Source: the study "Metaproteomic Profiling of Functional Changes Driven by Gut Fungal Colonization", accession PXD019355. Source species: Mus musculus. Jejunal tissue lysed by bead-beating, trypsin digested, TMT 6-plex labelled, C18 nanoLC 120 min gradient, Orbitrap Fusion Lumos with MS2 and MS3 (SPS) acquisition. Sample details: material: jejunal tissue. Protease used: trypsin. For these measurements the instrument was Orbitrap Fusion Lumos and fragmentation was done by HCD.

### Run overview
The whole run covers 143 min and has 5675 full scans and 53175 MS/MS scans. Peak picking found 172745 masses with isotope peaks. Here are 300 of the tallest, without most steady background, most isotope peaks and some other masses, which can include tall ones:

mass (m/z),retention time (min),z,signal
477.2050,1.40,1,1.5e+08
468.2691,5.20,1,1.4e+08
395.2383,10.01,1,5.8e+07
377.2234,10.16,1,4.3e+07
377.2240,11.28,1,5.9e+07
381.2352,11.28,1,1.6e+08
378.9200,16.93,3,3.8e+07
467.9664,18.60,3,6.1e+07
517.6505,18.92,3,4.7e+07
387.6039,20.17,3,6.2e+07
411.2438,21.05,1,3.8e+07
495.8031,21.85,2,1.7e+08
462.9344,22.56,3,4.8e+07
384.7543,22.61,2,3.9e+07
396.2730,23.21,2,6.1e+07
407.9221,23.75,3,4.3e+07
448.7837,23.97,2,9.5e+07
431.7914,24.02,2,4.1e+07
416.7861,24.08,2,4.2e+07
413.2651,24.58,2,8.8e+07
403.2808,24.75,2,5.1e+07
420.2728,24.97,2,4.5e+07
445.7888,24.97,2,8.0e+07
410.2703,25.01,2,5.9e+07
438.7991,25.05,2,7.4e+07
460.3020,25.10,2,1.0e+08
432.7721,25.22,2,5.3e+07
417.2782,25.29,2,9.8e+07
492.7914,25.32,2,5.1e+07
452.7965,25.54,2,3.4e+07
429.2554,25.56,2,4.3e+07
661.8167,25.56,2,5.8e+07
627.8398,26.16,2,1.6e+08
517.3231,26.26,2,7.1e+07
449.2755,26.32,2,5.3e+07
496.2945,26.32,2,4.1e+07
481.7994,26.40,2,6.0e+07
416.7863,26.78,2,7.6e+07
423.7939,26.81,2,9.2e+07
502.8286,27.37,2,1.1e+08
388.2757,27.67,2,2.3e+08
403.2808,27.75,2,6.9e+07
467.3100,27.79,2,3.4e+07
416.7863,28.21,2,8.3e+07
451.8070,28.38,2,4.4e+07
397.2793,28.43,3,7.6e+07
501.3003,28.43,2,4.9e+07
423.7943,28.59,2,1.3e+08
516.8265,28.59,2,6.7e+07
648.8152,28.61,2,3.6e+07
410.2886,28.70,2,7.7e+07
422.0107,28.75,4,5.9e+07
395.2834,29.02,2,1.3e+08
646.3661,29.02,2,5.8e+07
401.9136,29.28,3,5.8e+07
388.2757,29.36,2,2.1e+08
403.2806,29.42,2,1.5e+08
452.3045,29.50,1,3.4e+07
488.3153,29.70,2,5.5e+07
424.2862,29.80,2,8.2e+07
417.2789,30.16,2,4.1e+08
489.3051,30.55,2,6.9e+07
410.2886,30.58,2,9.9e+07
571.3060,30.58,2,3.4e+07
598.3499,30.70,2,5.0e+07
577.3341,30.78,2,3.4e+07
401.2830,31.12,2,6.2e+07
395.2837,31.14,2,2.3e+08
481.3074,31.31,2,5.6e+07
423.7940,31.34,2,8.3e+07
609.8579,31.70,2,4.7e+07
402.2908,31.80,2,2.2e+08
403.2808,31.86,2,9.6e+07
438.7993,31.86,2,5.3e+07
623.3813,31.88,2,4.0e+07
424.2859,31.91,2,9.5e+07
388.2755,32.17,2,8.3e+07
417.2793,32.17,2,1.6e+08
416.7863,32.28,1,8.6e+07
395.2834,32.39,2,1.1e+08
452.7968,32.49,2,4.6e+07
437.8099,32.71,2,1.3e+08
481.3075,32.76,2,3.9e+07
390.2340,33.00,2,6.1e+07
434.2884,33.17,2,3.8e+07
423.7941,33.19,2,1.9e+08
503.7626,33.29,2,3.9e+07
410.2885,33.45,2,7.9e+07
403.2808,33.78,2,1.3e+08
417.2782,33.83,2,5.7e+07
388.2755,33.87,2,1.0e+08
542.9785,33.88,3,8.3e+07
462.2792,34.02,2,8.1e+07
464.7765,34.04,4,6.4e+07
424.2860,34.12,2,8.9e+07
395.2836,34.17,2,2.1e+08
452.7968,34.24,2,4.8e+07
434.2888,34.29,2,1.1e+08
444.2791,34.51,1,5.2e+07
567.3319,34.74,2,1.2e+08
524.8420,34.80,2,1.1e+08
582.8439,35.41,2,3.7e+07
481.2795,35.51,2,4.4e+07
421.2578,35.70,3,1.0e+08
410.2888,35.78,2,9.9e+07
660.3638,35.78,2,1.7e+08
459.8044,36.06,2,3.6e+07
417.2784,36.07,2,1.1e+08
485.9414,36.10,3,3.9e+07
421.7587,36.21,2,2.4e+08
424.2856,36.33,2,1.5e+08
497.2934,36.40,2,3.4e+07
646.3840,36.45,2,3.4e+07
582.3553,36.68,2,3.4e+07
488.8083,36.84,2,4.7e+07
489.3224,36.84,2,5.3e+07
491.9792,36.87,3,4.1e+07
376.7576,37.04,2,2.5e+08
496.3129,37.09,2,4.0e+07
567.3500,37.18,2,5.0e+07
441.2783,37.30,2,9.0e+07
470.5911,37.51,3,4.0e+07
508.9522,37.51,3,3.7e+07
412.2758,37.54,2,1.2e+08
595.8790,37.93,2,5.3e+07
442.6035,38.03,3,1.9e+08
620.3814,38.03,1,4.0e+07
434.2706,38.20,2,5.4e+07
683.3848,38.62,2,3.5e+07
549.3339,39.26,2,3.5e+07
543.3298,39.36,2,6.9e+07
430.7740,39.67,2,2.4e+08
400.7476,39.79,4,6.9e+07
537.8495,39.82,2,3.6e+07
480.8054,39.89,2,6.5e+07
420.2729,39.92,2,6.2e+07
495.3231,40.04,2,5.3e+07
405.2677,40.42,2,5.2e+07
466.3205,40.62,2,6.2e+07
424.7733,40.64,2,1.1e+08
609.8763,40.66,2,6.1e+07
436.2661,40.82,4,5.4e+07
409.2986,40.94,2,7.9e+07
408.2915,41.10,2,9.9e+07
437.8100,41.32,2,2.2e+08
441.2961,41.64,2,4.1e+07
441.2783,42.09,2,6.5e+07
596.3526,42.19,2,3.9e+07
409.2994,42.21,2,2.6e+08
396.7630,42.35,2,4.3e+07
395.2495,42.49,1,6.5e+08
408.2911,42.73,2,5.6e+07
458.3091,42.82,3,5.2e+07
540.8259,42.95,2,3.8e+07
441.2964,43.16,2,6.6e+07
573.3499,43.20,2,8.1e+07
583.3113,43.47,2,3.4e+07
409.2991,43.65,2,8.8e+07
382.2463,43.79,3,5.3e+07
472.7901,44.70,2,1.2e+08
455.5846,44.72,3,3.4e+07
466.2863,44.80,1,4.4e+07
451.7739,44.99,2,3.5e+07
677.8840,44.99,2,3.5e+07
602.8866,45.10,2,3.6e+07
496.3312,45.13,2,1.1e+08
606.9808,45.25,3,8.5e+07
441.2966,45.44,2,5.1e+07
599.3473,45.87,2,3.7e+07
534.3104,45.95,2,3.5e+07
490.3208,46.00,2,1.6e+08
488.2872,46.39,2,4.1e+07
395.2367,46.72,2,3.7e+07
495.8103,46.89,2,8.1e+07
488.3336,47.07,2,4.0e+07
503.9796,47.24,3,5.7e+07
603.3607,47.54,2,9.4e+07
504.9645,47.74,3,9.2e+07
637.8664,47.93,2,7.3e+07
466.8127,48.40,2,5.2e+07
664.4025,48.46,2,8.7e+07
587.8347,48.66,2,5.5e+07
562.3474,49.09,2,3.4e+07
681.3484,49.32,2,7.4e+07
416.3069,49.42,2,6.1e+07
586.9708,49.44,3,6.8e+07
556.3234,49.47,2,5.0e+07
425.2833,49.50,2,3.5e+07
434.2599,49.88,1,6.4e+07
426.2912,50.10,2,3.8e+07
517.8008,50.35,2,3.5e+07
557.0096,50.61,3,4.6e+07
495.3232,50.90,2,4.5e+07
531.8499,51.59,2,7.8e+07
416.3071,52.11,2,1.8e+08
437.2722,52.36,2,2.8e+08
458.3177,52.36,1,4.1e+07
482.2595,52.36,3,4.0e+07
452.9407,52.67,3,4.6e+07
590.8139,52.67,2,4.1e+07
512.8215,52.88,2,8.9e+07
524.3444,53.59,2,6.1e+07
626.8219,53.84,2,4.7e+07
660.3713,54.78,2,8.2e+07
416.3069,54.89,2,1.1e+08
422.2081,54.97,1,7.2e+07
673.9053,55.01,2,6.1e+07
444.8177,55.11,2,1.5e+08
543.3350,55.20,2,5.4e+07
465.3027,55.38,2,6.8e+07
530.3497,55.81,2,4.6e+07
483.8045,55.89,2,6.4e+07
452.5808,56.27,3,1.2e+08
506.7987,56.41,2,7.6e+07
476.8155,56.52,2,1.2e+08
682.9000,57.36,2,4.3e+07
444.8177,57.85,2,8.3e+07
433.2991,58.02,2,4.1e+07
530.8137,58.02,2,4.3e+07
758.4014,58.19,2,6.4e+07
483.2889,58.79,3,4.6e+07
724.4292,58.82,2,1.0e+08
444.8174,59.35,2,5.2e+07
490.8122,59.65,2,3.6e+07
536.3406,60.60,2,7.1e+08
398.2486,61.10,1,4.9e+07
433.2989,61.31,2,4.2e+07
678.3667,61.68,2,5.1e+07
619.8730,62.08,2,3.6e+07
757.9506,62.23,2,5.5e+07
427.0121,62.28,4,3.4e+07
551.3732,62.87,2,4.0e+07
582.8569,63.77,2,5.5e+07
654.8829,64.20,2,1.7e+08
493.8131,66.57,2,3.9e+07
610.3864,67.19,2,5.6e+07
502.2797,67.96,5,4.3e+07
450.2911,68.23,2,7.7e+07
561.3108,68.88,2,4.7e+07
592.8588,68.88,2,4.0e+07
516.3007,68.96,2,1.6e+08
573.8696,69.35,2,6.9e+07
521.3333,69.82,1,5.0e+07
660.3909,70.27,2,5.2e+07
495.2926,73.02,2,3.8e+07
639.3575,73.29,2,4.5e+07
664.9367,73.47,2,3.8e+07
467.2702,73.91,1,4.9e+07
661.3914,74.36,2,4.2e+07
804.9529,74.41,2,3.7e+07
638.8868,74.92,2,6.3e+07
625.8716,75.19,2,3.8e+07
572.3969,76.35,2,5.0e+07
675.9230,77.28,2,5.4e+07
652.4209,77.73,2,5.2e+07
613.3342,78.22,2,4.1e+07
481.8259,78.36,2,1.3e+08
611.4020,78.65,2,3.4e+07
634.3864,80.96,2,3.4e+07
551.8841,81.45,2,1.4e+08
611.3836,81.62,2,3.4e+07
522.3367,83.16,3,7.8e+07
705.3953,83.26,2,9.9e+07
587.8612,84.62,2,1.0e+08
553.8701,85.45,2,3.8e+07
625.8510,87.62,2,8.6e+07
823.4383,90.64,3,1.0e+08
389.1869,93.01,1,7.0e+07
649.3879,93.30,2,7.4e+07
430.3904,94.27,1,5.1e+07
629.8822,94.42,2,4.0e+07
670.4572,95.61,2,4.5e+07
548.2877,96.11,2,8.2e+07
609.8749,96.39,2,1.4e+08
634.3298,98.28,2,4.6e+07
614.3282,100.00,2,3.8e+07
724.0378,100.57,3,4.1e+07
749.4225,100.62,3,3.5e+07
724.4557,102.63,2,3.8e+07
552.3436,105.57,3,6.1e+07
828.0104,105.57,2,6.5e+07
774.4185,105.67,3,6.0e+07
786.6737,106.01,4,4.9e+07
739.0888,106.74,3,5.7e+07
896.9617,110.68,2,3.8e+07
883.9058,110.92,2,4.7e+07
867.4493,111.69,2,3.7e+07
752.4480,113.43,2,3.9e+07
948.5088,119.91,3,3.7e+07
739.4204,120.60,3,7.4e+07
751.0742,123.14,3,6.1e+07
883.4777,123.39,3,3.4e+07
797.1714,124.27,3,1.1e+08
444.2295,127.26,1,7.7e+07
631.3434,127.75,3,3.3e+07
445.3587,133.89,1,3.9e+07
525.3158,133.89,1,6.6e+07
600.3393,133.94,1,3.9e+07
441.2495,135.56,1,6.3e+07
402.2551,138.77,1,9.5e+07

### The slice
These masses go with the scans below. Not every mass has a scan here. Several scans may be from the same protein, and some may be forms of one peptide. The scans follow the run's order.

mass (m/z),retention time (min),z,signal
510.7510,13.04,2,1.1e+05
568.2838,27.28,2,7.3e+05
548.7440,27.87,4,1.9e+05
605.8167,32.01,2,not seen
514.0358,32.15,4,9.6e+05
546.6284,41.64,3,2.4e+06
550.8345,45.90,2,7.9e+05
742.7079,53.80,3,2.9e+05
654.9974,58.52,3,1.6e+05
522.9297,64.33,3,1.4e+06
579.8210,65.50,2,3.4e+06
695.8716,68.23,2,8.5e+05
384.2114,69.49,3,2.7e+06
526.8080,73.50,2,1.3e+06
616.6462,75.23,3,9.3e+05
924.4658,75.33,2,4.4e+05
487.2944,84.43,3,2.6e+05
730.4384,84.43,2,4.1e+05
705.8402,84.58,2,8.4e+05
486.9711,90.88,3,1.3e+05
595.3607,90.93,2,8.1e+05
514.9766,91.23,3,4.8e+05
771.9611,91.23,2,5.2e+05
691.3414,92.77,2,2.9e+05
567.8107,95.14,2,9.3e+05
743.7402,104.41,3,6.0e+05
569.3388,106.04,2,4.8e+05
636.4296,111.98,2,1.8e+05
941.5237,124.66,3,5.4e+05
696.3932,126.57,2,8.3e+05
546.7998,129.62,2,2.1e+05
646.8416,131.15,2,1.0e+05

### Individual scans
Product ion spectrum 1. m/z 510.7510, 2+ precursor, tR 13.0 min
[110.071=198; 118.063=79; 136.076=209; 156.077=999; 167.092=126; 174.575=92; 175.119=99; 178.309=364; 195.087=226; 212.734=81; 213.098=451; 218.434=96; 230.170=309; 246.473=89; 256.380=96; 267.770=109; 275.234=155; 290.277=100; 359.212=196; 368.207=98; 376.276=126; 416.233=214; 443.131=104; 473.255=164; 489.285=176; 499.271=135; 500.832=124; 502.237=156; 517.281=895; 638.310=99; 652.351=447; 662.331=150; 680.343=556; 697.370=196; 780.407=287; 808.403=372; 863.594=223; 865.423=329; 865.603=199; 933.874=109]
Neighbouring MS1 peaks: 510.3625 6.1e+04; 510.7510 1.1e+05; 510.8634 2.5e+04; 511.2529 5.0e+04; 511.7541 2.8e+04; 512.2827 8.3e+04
Annotation: immonium H = 110.071, immonium Y = 136.076, y_1 = 156.077, y_2-H2O = 195.087, y_2 = 213.098, whole tag = 230.170, b_1 = 359.212, b_2 = 416.233, a_3 = 489.285, b_3-H2O = 499.271, p-NH3^2 = 502.237, b_3 = 517.281, a_4 = 652.351, b_4-H2O = 662.331, b_4 = 680.343, a_5 = 780.407, b_5 = 808.403, b_6 = 865.423
Top candidate: [+229.1629]-EGTYQGH, high, 99%

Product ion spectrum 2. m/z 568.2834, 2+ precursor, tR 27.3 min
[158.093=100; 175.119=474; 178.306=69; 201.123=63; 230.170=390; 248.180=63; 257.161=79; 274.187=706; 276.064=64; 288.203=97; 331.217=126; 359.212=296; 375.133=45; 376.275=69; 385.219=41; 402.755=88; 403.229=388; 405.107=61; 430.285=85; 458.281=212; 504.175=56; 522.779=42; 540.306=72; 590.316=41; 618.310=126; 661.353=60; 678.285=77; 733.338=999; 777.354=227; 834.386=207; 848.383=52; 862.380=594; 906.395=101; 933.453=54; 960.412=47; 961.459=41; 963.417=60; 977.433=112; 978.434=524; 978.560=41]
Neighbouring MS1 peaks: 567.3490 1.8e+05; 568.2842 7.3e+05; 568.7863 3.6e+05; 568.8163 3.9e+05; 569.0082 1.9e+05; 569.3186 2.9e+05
Annotation: y_1-NH3 = 158.093, y_1 = 175.119, whole tag = 230.170, y_2-NH3 = 257.161, y_2 = 274.187, int. C[+57.0215]D = 276.064, a_1 = 331.217, b_1 = 359.212, int. VC[+57.0215]D = 375.133, y_3-H2O = 385.219, y_3 = 403.229, int. C[+57.0215]DE = 405.107, a_2 = 430.285, b_2 = 458.281, int. VC[+57.0215]DE = 504.175, a_3 = 590.316, b_3 = 618.310, y_5 = 678.285, b_4 = 733.338, y_6 = 777.354, a_5 = 834.386, b_5 = 862.380
Top candidate: [+229.1629]-EVC[+57.0215]DEVR, high, 99%

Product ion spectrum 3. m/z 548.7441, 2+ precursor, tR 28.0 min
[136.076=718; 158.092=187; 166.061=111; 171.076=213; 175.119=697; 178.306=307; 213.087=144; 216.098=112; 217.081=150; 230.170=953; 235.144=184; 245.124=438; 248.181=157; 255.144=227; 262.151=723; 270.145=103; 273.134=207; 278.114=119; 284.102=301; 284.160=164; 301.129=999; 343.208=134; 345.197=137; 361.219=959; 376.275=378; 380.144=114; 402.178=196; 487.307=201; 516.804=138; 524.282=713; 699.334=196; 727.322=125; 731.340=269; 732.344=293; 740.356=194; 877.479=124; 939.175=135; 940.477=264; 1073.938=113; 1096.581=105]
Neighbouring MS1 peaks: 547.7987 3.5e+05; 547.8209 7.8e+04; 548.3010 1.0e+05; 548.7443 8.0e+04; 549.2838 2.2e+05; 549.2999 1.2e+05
Annotation: none
Top candidate: unidentified

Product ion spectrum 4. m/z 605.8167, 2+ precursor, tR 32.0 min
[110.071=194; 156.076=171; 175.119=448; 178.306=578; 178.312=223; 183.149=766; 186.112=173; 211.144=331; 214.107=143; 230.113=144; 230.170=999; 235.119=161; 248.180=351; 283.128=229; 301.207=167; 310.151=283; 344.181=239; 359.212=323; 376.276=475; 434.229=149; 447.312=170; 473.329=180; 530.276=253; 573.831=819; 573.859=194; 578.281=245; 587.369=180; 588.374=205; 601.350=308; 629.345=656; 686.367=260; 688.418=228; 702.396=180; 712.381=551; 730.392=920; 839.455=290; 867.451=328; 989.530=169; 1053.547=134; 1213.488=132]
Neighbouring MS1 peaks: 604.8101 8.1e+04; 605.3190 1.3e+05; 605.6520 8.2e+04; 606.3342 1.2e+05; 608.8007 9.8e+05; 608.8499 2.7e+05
Annotation: immonium H = 110.071, whole tag = 230.170, y_3 = 344.181, b_1 = 359.212, b_6^2 = 434.229, b_3 = 530.276, a_4 = 601.350, b_4 = 629.345, a_5 = 702.396, b_5-H2O = 712.381, b_5 = 730.392, a_6 = 839.455, b_6 = 867.451
Top candidate: [+229.1629]-ENGVTHPID, high, 98%

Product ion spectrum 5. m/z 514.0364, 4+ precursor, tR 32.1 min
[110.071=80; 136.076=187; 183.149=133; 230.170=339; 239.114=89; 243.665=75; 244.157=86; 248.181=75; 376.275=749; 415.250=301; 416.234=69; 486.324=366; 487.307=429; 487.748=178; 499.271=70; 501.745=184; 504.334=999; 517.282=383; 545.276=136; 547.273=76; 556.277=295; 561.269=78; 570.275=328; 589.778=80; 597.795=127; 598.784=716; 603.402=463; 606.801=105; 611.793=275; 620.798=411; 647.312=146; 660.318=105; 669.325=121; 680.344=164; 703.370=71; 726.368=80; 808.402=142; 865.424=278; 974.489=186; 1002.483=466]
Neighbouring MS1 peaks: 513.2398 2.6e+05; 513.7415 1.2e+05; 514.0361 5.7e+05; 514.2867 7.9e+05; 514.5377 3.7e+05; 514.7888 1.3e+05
Against scan 1, the neutral mass is about 1032.63 Da heavier. Shared peaks include that scan's b_2, b_3, b_4, b_5 and b_6.
Annotation: immonium H = 110.071, immonium Y = 136.076, whole tag = 230.170, int. HT = 239.114, y_2-NH3^2 = 244.157, y_1 = 376.275, b_2 = 416.234, y_2-H2O = 486.324, y_2-NH3 = 487.307, b_3-H2O = 499.271, b_7^2 = 501.745, y_2 = 504.334, b_3 = 517.282, b_8-H2O^2 = 561.269, b_8^2 = 570.275, y_3 = 603.402, b_9-H2O^2 = 611.793, b_9^2 = 620.798, b_10-H2O^2 = 660.318, b_10^2 = 669.325, b_4 = 680.344, b_5 = 808.402, b_6 = 865.424, a_7 = 974.489, b_7 = 1002.483
Top candidate: [+229.1629]-EGTYQGHHTPIVQK[+229.1629], high, 99%

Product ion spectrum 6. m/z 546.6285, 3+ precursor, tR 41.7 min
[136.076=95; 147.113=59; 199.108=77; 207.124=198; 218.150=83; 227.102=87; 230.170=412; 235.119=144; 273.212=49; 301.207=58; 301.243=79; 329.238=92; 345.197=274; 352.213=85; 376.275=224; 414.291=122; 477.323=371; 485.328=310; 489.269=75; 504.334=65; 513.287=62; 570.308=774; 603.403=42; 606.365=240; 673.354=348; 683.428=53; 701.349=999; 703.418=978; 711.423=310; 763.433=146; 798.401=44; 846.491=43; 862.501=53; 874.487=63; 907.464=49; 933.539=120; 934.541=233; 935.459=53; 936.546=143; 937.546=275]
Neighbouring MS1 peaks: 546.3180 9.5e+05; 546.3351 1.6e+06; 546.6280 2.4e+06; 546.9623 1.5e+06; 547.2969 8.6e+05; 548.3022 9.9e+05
Annotation: int. PE-CO = 199.108, int. PH-CO = 207.124, int. PE = 227.102, whole tag = 230.170, int. PH = 235.119, b_1 = 345.197, y_4^2 = 352.213, y_1 = 376.275, y_2 = 477.323, b_3 = 513.287, b_4 = 570.308, y_3 = 606.365, a_5 = 673.354, b_5 = 701.349, y_4 = 703.418, b_6 = 798.401, a_7 = 907.464, b_7 = 935.459
Top candidate: [+229.1629]-DPAGMPHPETK[+229.1629], high, 99%

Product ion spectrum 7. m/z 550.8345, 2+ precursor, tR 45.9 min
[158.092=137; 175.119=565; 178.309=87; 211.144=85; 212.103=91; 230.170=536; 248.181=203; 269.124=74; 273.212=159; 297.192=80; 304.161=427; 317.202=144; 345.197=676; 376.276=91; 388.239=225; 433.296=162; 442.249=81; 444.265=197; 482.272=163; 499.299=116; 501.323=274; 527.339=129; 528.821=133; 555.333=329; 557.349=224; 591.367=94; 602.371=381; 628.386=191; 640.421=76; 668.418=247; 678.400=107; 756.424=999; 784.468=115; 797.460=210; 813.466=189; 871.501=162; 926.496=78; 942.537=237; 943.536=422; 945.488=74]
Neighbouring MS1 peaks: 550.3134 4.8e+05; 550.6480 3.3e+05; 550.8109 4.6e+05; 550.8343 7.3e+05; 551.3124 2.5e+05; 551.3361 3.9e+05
Annotation: y_1-NH3 = 158.092, y_1 = 175.119, int. PGG = 212.103, whole tag = 230.170, b_1 = 317.202, b_2 = 388.239, y_5-NH3 = 482.272, y_5 = 499.299, b_3 = 501.323, b_4 = 602.371, y_8 = 784.468, b_7 = 813.466
Top candidate: [+229.1629]-SAITPGGLR, high, 99%

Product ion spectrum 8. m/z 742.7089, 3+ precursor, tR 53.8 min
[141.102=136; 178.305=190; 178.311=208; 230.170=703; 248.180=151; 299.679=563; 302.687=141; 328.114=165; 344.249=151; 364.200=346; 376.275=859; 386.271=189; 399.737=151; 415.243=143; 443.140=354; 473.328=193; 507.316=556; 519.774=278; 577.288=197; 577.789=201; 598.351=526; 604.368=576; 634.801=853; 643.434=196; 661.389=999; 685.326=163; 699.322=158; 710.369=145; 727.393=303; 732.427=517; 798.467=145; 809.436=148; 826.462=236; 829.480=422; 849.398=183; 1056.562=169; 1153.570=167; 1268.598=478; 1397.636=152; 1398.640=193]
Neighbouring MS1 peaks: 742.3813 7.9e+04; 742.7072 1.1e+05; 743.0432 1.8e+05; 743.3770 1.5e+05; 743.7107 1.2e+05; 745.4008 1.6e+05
Annotation: whole tag = 230.170, b_3^2 = 299.679, y_3^2 = 302.687, int. PDD = 328.114, b_4^2 = 364.200, y_1 = 376.275, b_1 = 386.271, y_6^2 = 415.243, int. PDDD = 443.140, y_2 = 507.316, b_7^2 = 519.774, b_8^2 = 577.288, b_8^2 13C = 577.789, b_3 = 598.351, y_3 = 604.368, b_9^2 = 634.801, y_4 = 661.389, b_10^2 = 699.322, b_4-NH3 = 710.369, b_4 = 727.393, y_5 = 732.427, a_5 = 798.467, b_5-NH3 = 809.436, b_5 = 826.462, y_6 = 829.480, b_8 = 1153.570, b_9 = 1268.598, b_10 = 1397.636, b_10 13C = 1398.640
Top candidate: [+229.1629]-RPDEVPDDDEPAGPMK[+229.1629], high, 99%

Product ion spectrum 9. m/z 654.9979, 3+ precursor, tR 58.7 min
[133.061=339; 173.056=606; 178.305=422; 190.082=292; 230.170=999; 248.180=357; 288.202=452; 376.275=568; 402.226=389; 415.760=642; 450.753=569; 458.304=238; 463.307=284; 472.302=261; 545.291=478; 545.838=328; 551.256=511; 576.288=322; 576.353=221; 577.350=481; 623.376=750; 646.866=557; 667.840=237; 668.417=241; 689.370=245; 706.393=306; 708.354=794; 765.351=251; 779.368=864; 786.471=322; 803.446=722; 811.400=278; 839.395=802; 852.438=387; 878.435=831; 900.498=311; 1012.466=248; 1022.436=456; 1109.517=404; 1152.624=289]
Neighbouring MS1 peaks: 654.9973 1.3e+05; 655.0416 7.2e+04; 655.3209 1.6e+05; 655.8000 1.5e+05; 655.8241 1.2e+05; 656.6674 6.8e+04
Annotation: whole tag = 230.170, y_1 = 376.275, y_5^2 = 402.226, y_6^2 = 450.753, y_2 = 463.307, b_2 = 545.291, y_3 = 577.350, y_4-NH3 = 689.370, y_4 = 706.393, b_3 = 708.354, y_5 = 803.446, a_4 = 811.400, b_4 = 839.395, y_6 = 900.498
Top candidate: [+229.1629]-WEYMHSPPENSK[+229.1629], high, 99%

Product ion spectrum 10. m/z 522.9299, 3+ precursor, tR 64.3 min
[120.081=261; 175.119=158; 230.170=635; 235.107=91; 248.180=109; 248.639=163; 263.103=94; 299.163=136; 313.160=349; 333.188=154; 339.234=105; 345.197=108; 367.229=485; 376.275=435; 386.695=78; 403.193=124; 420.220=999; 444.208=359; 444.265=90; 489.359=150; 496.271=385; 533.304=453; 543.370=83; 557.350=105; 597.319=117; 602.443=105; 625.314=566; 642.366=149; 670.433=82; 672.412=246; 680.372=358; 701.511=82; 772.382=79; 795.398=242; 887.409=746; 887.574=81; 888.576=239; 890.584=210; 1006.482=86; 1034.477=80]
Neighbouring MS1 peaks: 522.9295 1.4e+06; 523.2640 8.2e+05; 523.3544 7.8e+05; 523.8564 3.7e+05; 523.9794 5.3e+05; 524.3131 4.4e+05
Annotation: immonium F = 120.081, y_1 = 175.119, whole tag = 230.170, int. FD-CO = 235.107, b_2^2 = 248.639, int. FD = 263.103, b_3^2 = 313.160, y_3 = 333.188, a_1 = 339.234, b_1 = 367.229, b_4^2 = 386.695, y_4-NH3 = 403.193, y_4 = 420.220, b_5^2 = 444.208, b_2 = 496.271, y_5 = 533.304, a_3 = 597.319, b_3 = 625.314, y_6 = 680.372, b_4 = 772.382, y_7 = 795.398, b_5 = 887.409, a_6 = 1006.482, b_6 = 1034.477
Top candidate: [+229.1629]-HEEFDFISGTR, high, 99%

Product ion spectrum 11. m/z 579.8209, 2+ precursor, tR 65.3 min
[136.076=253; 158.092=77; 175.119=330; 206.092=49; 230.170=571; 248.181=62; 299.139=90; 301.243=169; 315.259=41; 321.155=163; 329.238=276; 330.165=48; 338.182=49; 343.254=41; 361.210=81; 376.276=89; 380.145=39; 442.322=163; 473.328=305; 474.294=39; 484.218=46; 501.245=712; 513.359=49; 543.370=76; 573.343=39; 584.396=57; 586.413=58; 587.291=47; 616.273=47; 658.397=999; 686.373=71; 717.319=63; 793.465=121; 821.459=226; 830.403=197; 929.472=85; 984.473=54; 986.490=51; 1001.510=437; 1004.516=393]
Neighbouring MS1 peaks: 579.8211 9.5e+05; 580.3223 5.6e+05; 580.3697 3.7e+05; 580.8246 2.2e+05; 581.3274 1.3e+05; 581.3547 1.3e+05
Annotation: immonium Y = 136.076, y_1-NH3 = 158.092, y_1 = 175.119, whole tag = 230.170, a_1 = 301.243, y_2-NH3 = 321.155, b_1 = 329.238, int. LTD = 330.165, y_2 = 338.182, int. TDY = 380.145, b_2 = 442.322, y_3-NH3 = 484.218, y_3 = 501.245, b_3 = 543.370, y_4 = 616.273, b_4 = 658.397, y_5 = 717.319, a_5 = 793.465, b_5 = 821.459, y_6 = 830.403
Top candidate: [+229.1629]-VLTDYYR, high, 99%

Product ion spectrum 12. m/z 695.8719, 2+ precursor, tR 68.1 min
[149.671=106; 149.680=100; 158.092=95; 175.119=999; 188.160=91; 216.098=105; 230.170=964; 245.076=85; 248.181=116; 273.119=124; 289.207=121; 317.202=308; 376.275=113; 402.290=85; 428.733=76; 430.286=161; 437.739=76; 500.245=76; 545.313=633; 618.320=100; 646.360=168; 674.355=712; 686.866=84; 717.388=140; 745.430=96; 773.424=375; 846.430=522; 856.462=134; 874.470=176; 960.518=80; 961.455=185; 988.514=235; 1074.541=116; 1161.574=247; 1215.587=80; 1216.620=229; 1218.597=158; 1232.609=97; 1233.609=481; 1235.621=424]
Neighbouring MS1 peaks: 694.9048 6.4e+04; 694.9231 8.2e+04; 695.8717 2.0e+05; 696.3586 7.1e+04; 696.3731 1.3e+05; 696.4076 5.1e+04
Annotation: y_1-NH3 = 158.092, y_1 = 175.119, int. TN = 216.098, whole tag = 230.170, int. DE = 245.076, y_2-NH3 = 273.119, a_1 = 289.207, b_1 = 317.202, a_2 = 402.290, b_2 = 430.286, y_4-NH3 = 500.245, b_3 = 545.313, y_5 = 618.320, a_4 = 646.360, b_4 = 674.355, p-H2O^2 = 686.866, y_6 = 717.388, a_5 = 745.430, b_5 = 773.424, y_7 = 846.430, b_6-H2O = 856.462, b_6 = 874.470, a_7 = 960.518, y_8 = 961.455, b_7 = 988.514, y_9 = 1074.541, b_9 = 1216.620
Top candidate: [+229.1629]-SLDEVTNLDR, high, 99%

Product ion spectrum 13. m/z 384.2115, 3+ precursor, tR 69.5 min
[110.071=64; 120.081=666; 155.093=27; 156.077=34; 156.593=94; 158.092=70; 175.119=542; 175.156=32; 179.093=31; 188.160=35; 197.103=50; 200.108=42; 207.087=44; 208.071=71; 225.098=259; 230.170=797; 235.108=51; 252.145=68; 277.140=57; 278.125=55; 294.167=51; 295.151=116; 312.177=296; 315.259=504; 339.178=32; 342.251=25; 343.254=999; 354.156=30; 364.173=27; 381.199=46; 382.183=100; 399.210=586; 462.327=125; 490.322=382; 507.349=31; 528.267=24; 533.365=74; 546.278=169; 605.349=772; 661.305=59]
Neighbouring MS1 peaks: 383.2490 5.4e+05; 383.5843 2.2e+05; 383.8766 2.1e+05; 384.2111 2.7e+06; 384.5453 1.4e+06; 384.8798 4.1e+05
Annotation: immonium H = 110.071, immonium F = 120.081, y_2^2 = 156.593, y_1-NH3 = 158.092, y_1 = 175.119, int. SH-CO = 197.103, y_3^2 = 200.108, int. SH-H2O = 207.087, int. SH = 225.098, whole tag = 230.170, int. FS = 235.108, y_2-H2O = 294.167, y_2-NH3 = 295.151, y_2 = 312.177, y_3-H2O = 381.199, y_3-NH3 = 382.183, y_3 = 399.210, a_2 = 462.327, b_2 = 490.322, y_4-H2O = 528.267, y_4 = 546.278, b_3 = 605.349, y_5 = 661.305
Top candidate: [+229.1629]-FLDFSHR, high, 98%

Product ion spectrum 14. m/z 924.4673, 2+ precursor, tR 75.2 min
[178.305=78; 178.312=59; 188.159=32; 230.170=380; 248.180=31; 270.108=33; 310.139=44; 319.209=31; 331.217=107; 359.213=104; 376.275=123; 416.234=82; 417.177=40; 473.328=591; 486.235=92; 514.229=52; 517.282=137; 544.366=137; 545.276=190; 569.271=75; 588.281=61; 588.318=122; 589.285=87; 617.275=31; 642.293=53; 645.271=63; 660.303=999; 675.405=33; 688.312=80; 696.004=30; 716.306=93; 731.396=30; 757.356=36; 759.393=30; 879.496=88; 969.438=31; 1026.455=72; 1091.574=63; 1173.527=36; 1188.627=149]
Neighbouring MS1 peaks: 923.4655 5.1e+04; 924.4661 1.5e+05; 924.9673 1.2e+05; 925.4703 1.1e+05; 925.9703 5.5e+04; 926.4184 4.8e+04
Annotation: whole tag = 230.170, int. PDG = 270.108, int. DPP = 310.139, a_1 = 331.217, b_1 = 359.213, y_1 = 376.275, b_2 = 416.234, int. PDGF = 417.177, y_2 = 473.328, int. PPDGF = 514.229, a_3 = 517.282, y_3 = 544.366, b_3 = 545.276, b_4-H2O = 642.293, int. PPDGFM = 645.271, b_4 = 660.303, y_4 = 675.405, b_5 = 757.356, y_6 = 879.496, b_7 = 969.438, b_8 = 1026.455, y_8 = 1091.574, b_9 = 1173.527, y_9 = 1188.627
Top candidate: [+229.1629]-EGEDPPDGFMAPK[+229.1629], high, 99%

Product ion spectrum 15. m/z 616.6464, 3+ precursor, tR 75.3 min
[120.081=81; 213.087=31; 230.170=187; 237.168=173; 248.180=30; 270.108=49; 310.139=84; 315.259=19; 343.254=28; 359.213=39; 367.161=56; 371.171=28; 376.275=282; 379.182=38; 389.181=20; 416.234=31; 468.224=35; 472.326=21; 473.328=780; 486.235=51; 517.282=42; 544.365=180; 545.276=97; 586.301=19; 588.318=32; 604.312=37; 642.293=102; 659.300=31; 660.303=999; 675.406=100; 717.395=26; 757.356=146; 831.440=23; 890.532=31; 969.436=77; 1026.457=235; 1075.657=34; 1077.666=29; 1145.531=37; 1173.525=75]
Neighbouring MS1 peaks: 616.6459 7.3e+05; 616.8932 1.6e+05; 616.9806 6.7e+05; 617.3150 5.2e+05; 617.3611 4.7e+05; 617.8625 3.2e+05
Same neutral mass as scan 14, in a different charge state and at about the same time. Recurring here: scan 14's b_5, b_7, b_8, b_9, y_1, y_2, y_3 and y_4.
Annotation: immonium F = 120.081, int. DP = 213.087, whole tag = 230.170, y_2^2 = 237.168, int. PDG = 270.108, int. DPP = 310.139, b_1 = 359.213, int. PPDG = 367.161, y_1 = 376.275, b_2 = 416.234, y_2 = 473.328, a_3 = 517.282, y_3 = 544.365, b_3 = 545.276, y_9-NH3^2 = 586.301, b_4-H2O = 642.293, b_4 = 660.303, y_4 = 675.406, b_5 = 757.356, b_7 = 969.436, b_8 = 1026.457, a_9 = 1145.531, b_9 = 1173.525
Top candidate: [+229.1629]-EGEDPPDGFMAPK[+229.1629], high, 99%

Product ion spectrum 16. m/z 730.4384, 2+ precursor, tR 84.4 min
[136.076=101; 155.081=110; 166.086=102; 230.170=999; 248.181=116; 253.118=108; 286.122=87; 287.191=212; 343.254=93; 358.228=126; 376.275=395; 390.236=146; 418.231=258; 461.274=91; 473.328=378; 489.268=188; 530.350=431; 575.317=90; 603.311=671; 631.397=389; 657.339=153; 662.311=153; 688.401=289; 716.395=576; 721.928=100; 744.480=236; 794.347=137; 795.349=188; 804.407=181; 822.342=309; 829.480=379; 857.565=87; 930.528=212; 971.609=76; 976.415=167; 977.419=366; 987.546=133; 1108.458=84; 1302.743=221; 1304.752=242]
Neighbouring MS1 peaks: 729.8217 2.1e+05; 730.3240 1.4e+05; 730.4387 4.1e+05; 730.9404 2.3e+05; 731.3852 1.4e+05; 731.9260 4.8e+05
Annotation: int. GP = 155.081, whole tag = 230.170, b_1 = 287.191, y_1 = 376.275, a_2 = 390.236, b_2 = 418.231, a_3 = 461.274, y_2 = 473.328, b_3 = 489.268, y_3 = 530.350, a_4 = 575.317, b_4 = 603.311, y_4 = 631.397, a_5 = 688.401, b_5 = 716.395, p-NH3^2 = 721.928, y_5 = 744.480, b_6 = 829.480, y_6 = 857.565, b_7 = 930.528, y_7 = 971.609, b_8 = 987.546
Top candidate: [+229.1629]-GMANLLTGPK[+229.1629], high, 99%

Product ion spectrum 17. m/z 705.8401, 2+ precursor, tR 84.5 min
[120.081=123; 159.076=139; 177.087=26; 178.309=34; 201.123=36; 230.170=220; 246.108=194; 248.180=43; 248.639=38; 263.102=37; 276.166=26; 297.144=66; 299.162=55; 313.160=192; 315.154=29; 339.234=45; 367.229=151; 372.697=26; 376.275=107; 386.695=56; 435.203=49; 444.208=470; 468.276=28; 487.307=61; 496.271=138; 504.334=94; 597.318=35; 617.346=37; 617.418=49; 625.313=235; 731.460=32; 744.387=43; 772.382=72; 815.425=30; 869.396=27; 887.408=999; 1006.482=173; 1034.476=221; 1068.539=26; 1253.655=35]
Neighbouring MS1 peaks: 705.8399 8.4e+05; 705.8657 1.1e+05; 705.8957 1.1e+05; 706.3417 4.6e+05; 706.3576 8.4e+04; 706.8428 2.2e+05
Against scan 10, the neutral mass is about 156.10 Da lighter. Shared peaks include scan 10's b_1, b_2, b_3, b_4, b_5, b_5^2 and b_6. Shifted by that mass: that scan's y_3 to 177.087 (y_2 here).
Annotation: immonium F = 120.081, y_2-H2O = 159.076, y_2 = 177.087, int. IS = 201.123, whole tag = 230.170, y_3-H2O = 246.108, int. FD = 263.102, a_1 = 339.234, b_1 = 367.229, b_5-H2O^2 = 435.203, b_5^2 = 444.208, a_2 = 468.276, b_2 = 496.271, a_3 = 597.318, b_3 = 625.313, a_4 = 744.387, b_4 = 772.382, b_5-H2O = 869.396, b_5 = 887.408, a_6 = 1006.482, b_6 = 1034.476
Top candidate: [+229.1629]-HEEFDFISGT, high, 99%

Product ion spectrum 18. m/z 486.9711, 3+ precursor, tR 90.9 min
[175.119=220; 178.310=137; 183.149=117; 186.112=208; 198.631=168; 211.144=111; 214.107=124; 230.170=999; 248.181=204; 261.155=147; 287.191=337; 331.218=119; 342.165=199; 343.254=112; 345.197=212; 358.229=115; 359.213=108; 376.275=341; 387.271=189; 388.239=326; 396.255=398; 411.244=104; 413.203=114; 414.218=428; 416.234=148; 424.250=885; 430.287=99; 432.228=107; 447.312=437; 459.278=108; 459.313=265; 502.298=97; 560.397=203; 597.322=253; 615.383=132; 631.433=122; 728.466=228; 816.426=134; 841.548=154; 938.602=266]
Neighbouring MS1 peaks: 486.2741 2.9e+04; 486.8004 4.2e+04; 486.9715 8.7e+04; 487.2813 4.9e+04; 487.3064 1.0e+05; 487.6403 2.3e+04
Annotation: y_1 = 175.119, whole tag = 230.170, b_3^2 = 261.155, b_1 = 287.191, y_3 = 387.271, a_2 = 396.255, b_2 = 424.250, y_4 = 502.298, y_5 = 615.383, y_6 = 728.466, y_7 = 841.548, y_8 = 938.602
Top candidate: [+229.1629]-GHPPLLLDVLR, high, 99%

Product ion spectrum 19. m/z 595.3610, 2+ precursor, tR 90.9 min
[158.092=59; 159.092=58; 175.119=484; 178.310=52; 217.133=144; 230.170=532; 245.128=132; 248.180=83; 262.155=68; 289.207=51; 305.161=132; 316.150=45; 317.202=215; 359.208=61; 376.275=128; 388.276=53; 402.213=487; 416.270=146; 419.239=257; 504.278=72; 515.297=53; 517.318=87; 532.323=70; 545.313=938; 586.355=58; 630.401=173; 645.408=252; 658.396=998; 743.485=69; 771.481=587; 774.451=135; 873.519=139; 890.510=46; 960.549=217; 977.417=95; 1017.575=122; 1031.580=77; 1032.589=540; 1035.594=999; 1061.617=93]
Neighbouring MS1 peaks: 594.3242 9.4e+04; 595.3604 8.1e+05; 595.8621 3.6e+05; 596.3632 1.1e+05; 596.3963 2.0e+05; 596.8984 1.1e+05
Annotation: y_1-NH3 = 158.092, y_1 = 175.119, int. PF-CO = 217.133, whole tag = 230.170, int. PF = 245.128, a_1 = 289.207, y_2-NH3 = 305.161, b_1 = 317.202, a_2 = 388.276, y_3-NH3 = 402.213, b_2 = 416.270, y_3 = 419.239, y_4-NH3 = 515.297, a_3 = 517.318, y_4 = 532.323, b_3 = 545.313, p-H2O^2 = 586.355, a_4 = 630.401, y_5 = 645.408, b_4 = 658.396, a_5 = 743.485, b_5 = 771.481, y_6 = 774.451, y_7 = 873.519
Top candidate: [+229.1629]-SVEIIPFR, high, 99%

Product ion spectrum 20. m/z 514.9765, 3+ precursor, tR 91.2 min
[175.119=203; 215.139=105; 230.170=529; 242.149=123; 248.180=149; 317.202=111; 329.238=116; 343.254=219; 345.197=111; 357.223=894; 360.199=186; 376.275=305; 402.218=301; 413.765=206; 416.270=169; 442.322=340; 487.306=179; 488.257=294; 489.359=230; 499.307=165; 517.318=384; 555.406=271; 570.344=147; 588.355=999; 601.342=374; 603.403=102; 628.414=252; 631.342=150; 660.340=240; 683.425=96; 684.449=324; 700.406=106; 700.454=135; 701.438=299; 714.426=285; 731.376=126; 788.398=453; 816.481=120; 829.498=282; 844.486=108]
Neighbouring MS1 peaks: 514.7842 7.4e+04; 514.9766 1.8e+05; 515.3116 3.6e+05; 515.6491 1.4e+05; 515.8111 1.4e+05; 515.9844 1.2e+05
Annotation: y_1 = 175.119, whole tag = 230.170, b_1 = 317.202, y_3 = 360.199, b_2 = 416.270, y_4 = 488.257, b_3-H2O = 499.307, b_3 = 517.318, b_4-H2O = 570.344, b_4 = 588.355, y_5 = 601.342, b_5-H2O = 683.425, b_5 = 701.438, y_6 = 714.426, b_6 = 829.498
Top candidate: [+229.1629]-SVTALQLLQANR, high, 99%

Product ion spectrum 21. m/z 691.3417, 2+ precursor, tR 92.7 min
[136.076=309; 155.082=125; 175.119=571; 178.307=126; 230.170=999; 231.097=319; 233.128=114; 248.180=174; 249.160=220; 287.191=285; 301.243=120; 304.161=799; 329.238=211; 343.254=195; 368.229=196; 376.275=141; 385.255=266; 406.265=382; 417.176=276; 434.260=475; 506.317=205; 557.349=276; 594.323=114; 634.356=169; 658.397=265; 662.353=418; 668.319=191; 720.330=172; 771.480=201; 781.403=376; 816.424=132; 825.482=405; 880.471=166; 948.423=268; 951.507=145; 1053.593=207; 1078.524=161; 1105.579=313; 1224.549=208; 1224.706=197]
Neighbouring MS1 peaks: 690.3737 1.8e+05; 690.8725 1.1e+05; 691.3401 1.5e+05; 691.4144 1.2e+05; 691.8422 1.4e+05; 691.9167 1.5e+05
Annotation: y_1 = 175.119, whole tag = 230.170, b_1 = 287.191, y_2 = 304.161, a_2 = 406.265, int. PGFD = 417.176, b_2 = 434.260, a_4 = 634.356, b_4 = 662.353, y_6 = 720.330, b_6 = 816.424, y_8 = 948.423, b_8 = 1078.524
Top candidate: [+229.1629]-GFPMPGFDER, high, 99%

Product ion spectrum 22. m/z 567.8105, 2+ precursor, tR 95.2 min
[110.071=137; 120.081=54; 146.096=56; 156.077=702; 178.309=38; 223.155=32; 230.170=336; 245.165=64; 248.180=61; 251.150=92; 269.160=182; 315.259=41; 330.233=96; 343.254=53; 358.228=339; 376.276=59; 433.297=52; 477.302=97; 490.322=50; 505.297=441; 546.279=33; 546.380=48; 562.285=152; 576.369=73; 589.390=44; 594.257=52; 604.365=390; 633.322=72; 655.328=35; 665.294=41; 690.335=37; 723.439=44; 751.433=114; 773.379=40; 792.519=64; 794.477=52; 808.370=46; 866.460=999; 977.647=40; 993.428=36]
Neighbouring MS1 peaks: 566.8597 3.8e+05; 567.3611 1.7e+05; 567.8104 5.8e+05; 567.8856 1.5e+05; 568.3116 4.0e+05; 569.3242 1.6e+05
Annotation: immonium H = 110.071, immonium F = 120.081, y_1 = 156.077, whole tag = 230.170, y_2-H2O = 251.150, y_2 = 269.160, a_1 = 330.233, b_1 = 358.228, a_2 = 477.302, b_2 = 505.297, a_3 = 576.369, b_3 = 604.365, a_4 = 723.439, b_4 = 751.433, b_5 = 866.460
Top candidate: [+229.1629]-QFVFDLH, high, 98%

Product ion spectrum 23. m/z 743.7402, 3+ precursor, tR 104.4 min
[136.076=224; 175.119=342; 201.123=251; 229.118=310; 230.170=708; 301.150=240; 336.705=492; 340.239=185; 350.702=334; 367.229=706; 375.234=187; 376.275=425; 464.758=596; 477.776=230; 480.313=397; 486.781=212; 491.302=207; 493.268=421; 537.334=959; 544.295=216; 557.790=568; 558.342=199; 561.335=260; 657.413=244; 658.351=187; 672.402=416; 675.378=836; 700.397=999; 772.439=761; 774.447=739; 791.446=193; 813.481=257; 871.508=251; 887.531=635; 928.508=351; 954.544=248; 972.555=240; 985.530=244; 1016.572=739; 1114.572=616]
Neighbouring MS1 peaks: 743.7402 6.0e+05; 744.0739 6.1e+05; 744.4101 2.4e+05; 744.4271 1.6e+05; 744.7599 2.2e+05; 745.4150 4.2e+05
Annotation: immonium Y = 136.076, y_1 = 175.119, int. VT = 201.123, int. LD = 229.118, whole tag = 230.170, int. VNS = 301.150, b_4^2 = 350.702, b_1 = 367.229, y_3 = 375.234, b_6^2 = 464.758, b_2 = 480.313, b_7^2 = 493.268, b_3 = 537.334, b_8^2 = 557.790, y_5 = 561.335, y_6-NH3 = 658.351, a_4 = 672.402, y_6 = 675.378, b_4 = 700.397, y_7 = 774.447, b_5 = 813.481, y_8 = 887.531, b_6 = 928.508, b_7 = 985.530, y_9 = 1016.572, b_8 = 1114.572
Top candidate: [+229.1629]-HLGYLDGEVELVNSVVTR, high, 99%

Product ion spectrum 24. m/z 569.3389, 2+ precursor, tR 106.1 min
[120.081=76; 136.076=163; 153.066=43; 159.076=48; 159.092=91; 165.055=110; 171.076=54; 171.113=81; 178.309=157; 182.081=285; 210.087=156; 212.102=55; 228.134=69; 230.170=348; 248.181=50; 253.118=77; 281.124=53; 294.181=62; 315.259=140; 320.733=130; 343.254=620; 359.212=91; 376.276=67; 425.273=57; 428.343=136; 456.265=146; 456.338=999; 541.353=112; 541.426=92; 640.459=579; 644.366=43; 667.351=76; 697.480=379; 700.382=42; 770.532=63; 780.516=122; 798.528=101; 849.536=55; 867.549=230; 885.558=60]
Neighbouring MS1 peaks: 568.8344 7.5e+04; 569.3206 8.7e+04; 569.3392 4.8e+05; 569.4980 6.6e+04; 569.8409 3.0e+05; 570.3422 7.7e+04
Annotation: immonium Y = 136.076, int. GT = 159.076, y_1 = 182.081, whole tag = 230.170, y_2 = 253.118, a_1 = 315.259, b_1 = 343.254, a_2 = 428.343, b_2 = 456.338, a_3 = 541.426, b_4 = 640.459, b_5 = 697.480, a_6 = 770.532, b_6-H2O = 780.516, b_6 = 798.528, b_7-H2O = 867.549, b_7 = 885.558
Top candidate: [+229.1629]-LIIAGTSAY, high, 99%

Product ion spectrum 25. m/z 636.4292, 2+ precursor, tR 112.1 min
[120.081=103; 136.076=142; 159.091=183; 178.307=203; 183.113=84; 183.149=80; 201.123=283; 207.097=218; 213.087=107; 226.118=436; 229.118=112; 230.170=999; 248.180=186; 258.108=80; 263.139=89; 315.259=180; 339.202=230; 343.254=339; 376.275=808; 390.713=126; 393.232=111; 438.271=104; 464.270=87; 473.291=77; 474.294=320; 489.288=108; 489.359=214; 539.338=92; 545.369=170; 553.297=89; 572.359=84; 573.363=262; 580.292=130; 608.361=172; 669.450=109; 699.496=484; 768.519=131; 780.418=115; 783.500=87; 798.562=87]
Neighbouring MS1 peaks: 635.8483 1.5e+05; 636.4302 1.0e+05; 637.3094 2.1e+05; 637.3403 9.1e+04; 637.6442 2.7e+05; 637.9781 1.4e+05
Annotation: whole tag = 230.170, a_1 = 315.259, b_1 = 343.254, y_1 = 376.275, b_2 = 474.294, y_2 = 489.359, a_3 = 545.369, b_3 = 573.363, y_4 = 699.496, b_5 = 783.500, y_5 = 798.562
Top candidate: [+229.1629]-LMVPLLK[+229.1629], low, 55%; else none of these, low, 45%

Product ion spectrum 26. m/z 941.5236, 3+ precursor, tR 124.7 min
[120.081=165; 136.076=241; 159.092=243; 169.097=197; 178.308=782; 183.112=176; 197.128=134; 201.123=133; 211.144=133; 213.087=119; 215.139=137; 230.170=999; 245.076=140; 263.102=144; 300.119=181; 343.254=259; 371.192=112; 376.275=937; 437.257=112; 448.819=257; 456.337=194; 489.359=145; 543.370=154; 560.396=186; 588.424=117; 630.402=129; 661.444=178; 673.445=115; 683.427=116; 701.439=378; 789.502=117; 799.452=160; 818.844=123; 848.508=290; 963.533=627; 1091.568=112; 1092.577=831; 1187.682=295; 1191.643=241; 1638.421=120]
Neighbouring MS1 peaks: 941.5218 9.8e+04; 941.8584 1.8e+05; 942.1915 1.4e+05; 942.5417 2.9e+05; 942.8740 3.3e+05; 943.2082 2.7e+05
Annotation: immonium F = 120.081, immonium Y = 136.076, int. PA = 169.097, int. LS-H2O = 183.112, int. LS = 201.123, int. LP = 211.144, whole tag = 230.170, int. DE = 245.076, int. FD = 263.102, int. PSD = 300.119, b_1 = 343.254, y_1 = 376.275, b_2 = 456.337, y_2 = 489.359, b_3 = 543.370, y_3 = 560.396, b_4 = 630.402, y_4 = 661.444, a_5 = 673.445, b_5-H2O = 683.427, b_5 = 701.439, y_5 = 789.502, b_6 = 848.508, b_7 = 963.533, b_8 = 1092.577, y_9 = 1187.682, b_9 = 1191.643
Top candidate: [+229.1629]-LLSSAFDEVYPALPSDVQTAIK[+229.1629], high, 99%

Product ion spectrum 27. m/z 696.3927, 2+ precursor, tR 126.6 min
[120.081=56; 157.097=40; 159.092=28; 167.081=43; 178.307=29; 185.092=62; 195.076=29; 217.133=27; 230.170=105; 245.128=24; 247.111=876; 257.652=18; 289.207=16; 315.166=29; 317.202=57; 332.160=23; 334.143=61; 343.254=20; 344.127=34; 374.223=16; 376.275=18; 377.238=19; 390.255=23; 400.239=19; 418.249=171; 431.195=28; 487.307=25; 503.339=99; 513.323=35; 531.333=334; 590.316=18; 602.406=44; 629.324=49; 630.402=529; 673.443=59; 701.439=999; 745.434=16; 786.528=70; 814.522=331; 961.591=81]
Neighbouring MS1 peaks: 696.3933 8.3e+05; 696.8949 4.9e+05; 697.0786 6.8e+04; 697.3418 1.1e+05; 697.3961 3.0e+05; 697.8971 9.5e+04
Annotation: immonium F = 120.081, int. PS-CO = 157.097, int. PS-H2O = 167.081, int. PS = 185.092, int. FP-CO = 217.133, whole tag = 230.170, int. FP = 245.128, y_2 = 247.111, a_1 = 289.207, b_1 = 317.202, int. FPS = 332.160, y_3 = 334.143, a_2 = 390.255, b_2-H2O = 400.239, b_2 = 418.249, y_4 = 431.195, a_3 = 503.339, b_3-H2O = 513.323, b_3 = 531.333, a_4 = 602.406, b_4 = 630.402, a_5 = 673.443, b_5 = 701.439, a_6 = 786.528, b_6 = 814.522, b_7 = 961.591
Top candidate: [+229.1629]-STIVAIFPSPM, high, 99%

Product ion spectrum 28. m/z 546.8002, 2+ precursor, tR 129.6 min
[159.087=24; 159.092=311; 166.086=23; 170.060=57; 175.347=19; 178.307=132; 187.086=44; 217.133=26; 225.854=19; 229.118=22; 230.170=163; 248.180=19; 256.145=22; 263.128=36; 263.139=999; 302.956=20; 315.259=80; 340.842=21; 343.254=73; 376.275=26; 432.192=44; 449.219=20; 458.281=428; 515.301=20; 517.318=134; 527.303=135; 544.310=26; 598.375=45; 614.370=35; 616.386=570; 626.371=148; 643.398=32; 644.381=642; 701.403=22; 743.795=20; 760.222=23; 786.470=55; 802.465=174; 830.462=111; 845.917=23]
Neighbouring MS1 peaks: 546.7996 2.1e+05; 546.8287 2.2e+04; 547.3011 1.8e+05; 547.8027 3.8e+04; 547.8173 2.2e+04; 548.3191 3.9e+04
Annotation: immonium W = 159.092, y_1 = 166.086, whole tag = 230.170, y_2 = 263.139, a_1 = 315.259, b_1 = 343.254, y_3 = 449.219, b_2 = 458.281, a_3 = 517.318, b_3-H2O = 527.303, a_4 = 616.386, b_4-H2O = 626.371, b_4 = 644.381, a_5 = 802.465, b_5 = 830.462
Top candidate: [+229.1629]-IDSVWPF, fairly high, 95%

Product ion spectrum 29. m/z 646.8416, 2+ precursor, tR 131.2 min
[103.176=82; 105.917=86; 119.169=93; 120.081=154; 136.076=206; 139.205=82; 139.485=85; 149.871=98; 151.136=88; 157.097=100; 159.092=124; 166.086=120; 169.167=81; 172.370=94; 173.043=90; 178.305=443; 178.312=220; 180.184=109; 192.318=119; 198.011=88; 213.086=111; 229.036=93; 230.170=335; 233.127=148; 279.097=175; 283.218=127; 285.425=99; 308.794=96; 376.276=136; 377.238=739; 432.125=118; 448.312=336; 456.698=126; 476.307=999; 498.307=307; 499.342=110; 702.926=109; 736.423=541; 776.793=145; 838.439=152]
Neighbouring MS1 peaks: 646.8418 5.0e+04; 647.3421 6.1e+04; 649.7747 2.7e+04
Annotation: immonium F = 120.081, immonium Y = 136.076, y_1 = 166.086, whole tag = 230.170, int. YD = 279.097, b_1 = 377.238, a_2 = 448.312, b_2 = 476.307, b_4 = 736.423
Top candidate: [+229.1629]-FVPYYDLF, fairly high, 95%

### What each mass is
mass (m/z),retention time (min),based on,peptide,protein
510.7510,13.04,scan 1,[+229.1629]-EGTYQGH,mt-Co3
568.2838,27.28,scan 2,[+229.1629]-EVC[+57.0215]DEVR,Shmt2
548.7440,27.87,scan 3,unknown,-
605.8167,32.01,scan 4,[+229.1629]-ENGVTHPID,Vat1
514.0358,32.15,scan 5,[+229.1629]-EGTYQGHHTPIVQK[+229.1629],mt-Co3
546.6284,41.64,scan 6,[+229.1629]-DPAGMPHPETK[+229.1629],Papss2
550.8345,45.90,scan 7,[+229.1629]-SAITPGGLR,Shmt2
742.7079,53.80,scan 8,[+229.1629]-RPDEVPDDDEPAGPMK[+229.1629],Nptn
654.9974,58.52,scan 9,[+229.1629]-WEYMHSPPENSK[+229.1629],Cpox
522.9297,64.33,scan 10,[+229.1629]-HEEFDFISGTR,Papss2
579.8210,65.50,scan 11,[+229.1629]-VLTDYYR,Papss2
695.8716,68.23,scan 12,[+229.1629]-SLDEVTNLDR,Erp44
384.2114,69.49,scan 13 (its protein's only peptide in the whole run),[+229.1629]-FLDFSHR,Sltm (rests on one peptide)
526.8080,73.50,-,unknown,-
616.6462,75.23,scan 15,[+229.1629]-EGEDPPDGFMAPK[+229.1629],Papss2
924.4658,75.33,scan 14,[+229.1629]-EGEDPPDGFMAPK[+229.1629],Papss2
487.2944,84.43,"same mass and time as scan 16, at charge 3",[+229.1629]-GMANLLTGPK[+229.1629],Vat1
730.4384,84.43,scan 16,[+229.1629]-GMANLLTGPK[+229.1629],Vat1
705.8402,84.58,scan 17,[+229.1629]-HEEFDFISGT,Papss2
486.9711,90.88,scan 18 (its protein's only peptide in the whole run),[+229.1629]-GHPPLLLDVLR,Pex11b (rests on one peptide)
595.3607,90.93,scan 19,[+229.1629]-SVEIIPFR,Papss2
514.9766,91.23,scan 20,[+229.1629]-SVTALQLLQANR,Vat1
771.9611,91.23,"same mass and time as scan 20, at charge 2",[+229.1629]-SVTALQLLQANR,Vat1
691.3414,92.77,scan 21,[+229.1629]-GFPMPGFDER,Shmt2
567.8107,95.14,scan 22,[+229.1629]-QFVFDLH,Erp44 (or a close relative)
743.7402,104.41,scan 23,[+229.1629]-HLGYLDGEVELVNSVVTR,Vat1
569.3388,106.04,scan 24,[+229.1629]-LIIAGTSAY,Shmt2
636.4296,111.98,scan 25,[+229.1629]-LMVPLLK[+229.1629] (uncertain),"Ipo5, if the peptide is right"
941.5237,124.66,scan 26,[+229.1629]-LLSSAFDEVYPALPSDVQTAIK[+229.1629],Ipo5
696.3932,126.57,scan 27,[+229.1629]-STIVAIFPSPM,Papss2
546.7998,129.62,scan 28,[+229.1629]-IDSVWPF,Vat1
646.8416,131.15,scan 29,[+229.1629]-FVPYYDLF,Ipo5

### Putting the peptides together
- Scans 1 and 5: 2 peptides of Cytochrome c oxidase subunit 3 (mt-Co3, P00416). These scans cover residues 64-77 of its 261 residues.
- Scans 2, 7, 21 and 24: 4 peptides of Serine hydroxymethyltransferase, mitochondrial (Shmt2, Q9CZN7). These scans cover residues 220-228, 239-245, 417-425 and 495-504 of its 504 residues.
- Scans 4, 16, 20, 23 and 28: 5 peptides of Synaptic vesicle membrane protein VAT-1 homolog (Vat1, Q62465). These scans cover residues 244-252, 299-308, 323-334, 340-357 and 371-377 of its 406 residues.
- Scans 6, 10, 11, 14, 15, 17, 19 and 27: 7 peptides of Bifunctional 3'-phosphoadenosine 5'-phosphosulfate synthase 2 (Papss2, O88428). These scans cover residues 481-491, 519-529, 550-557, 576-586, 593-605 and 609-615 of its 621 residues.
- Scans 12 and 22: 2 peptides of Endoplasmic reticulum resident protein 44 (Erp44, Q9D1Q6). These scans cover residues 149-158 and 346-352 of its 406 residues. 1 of the peptides could also come from a close relative.
- Scans 26 and 29: 2 peptides of Importin-5 (Ipo5, Q8BKC5). These scans cover residues 69-90 and 527-534 of its 1097 residues. Scan 25 may belong here too.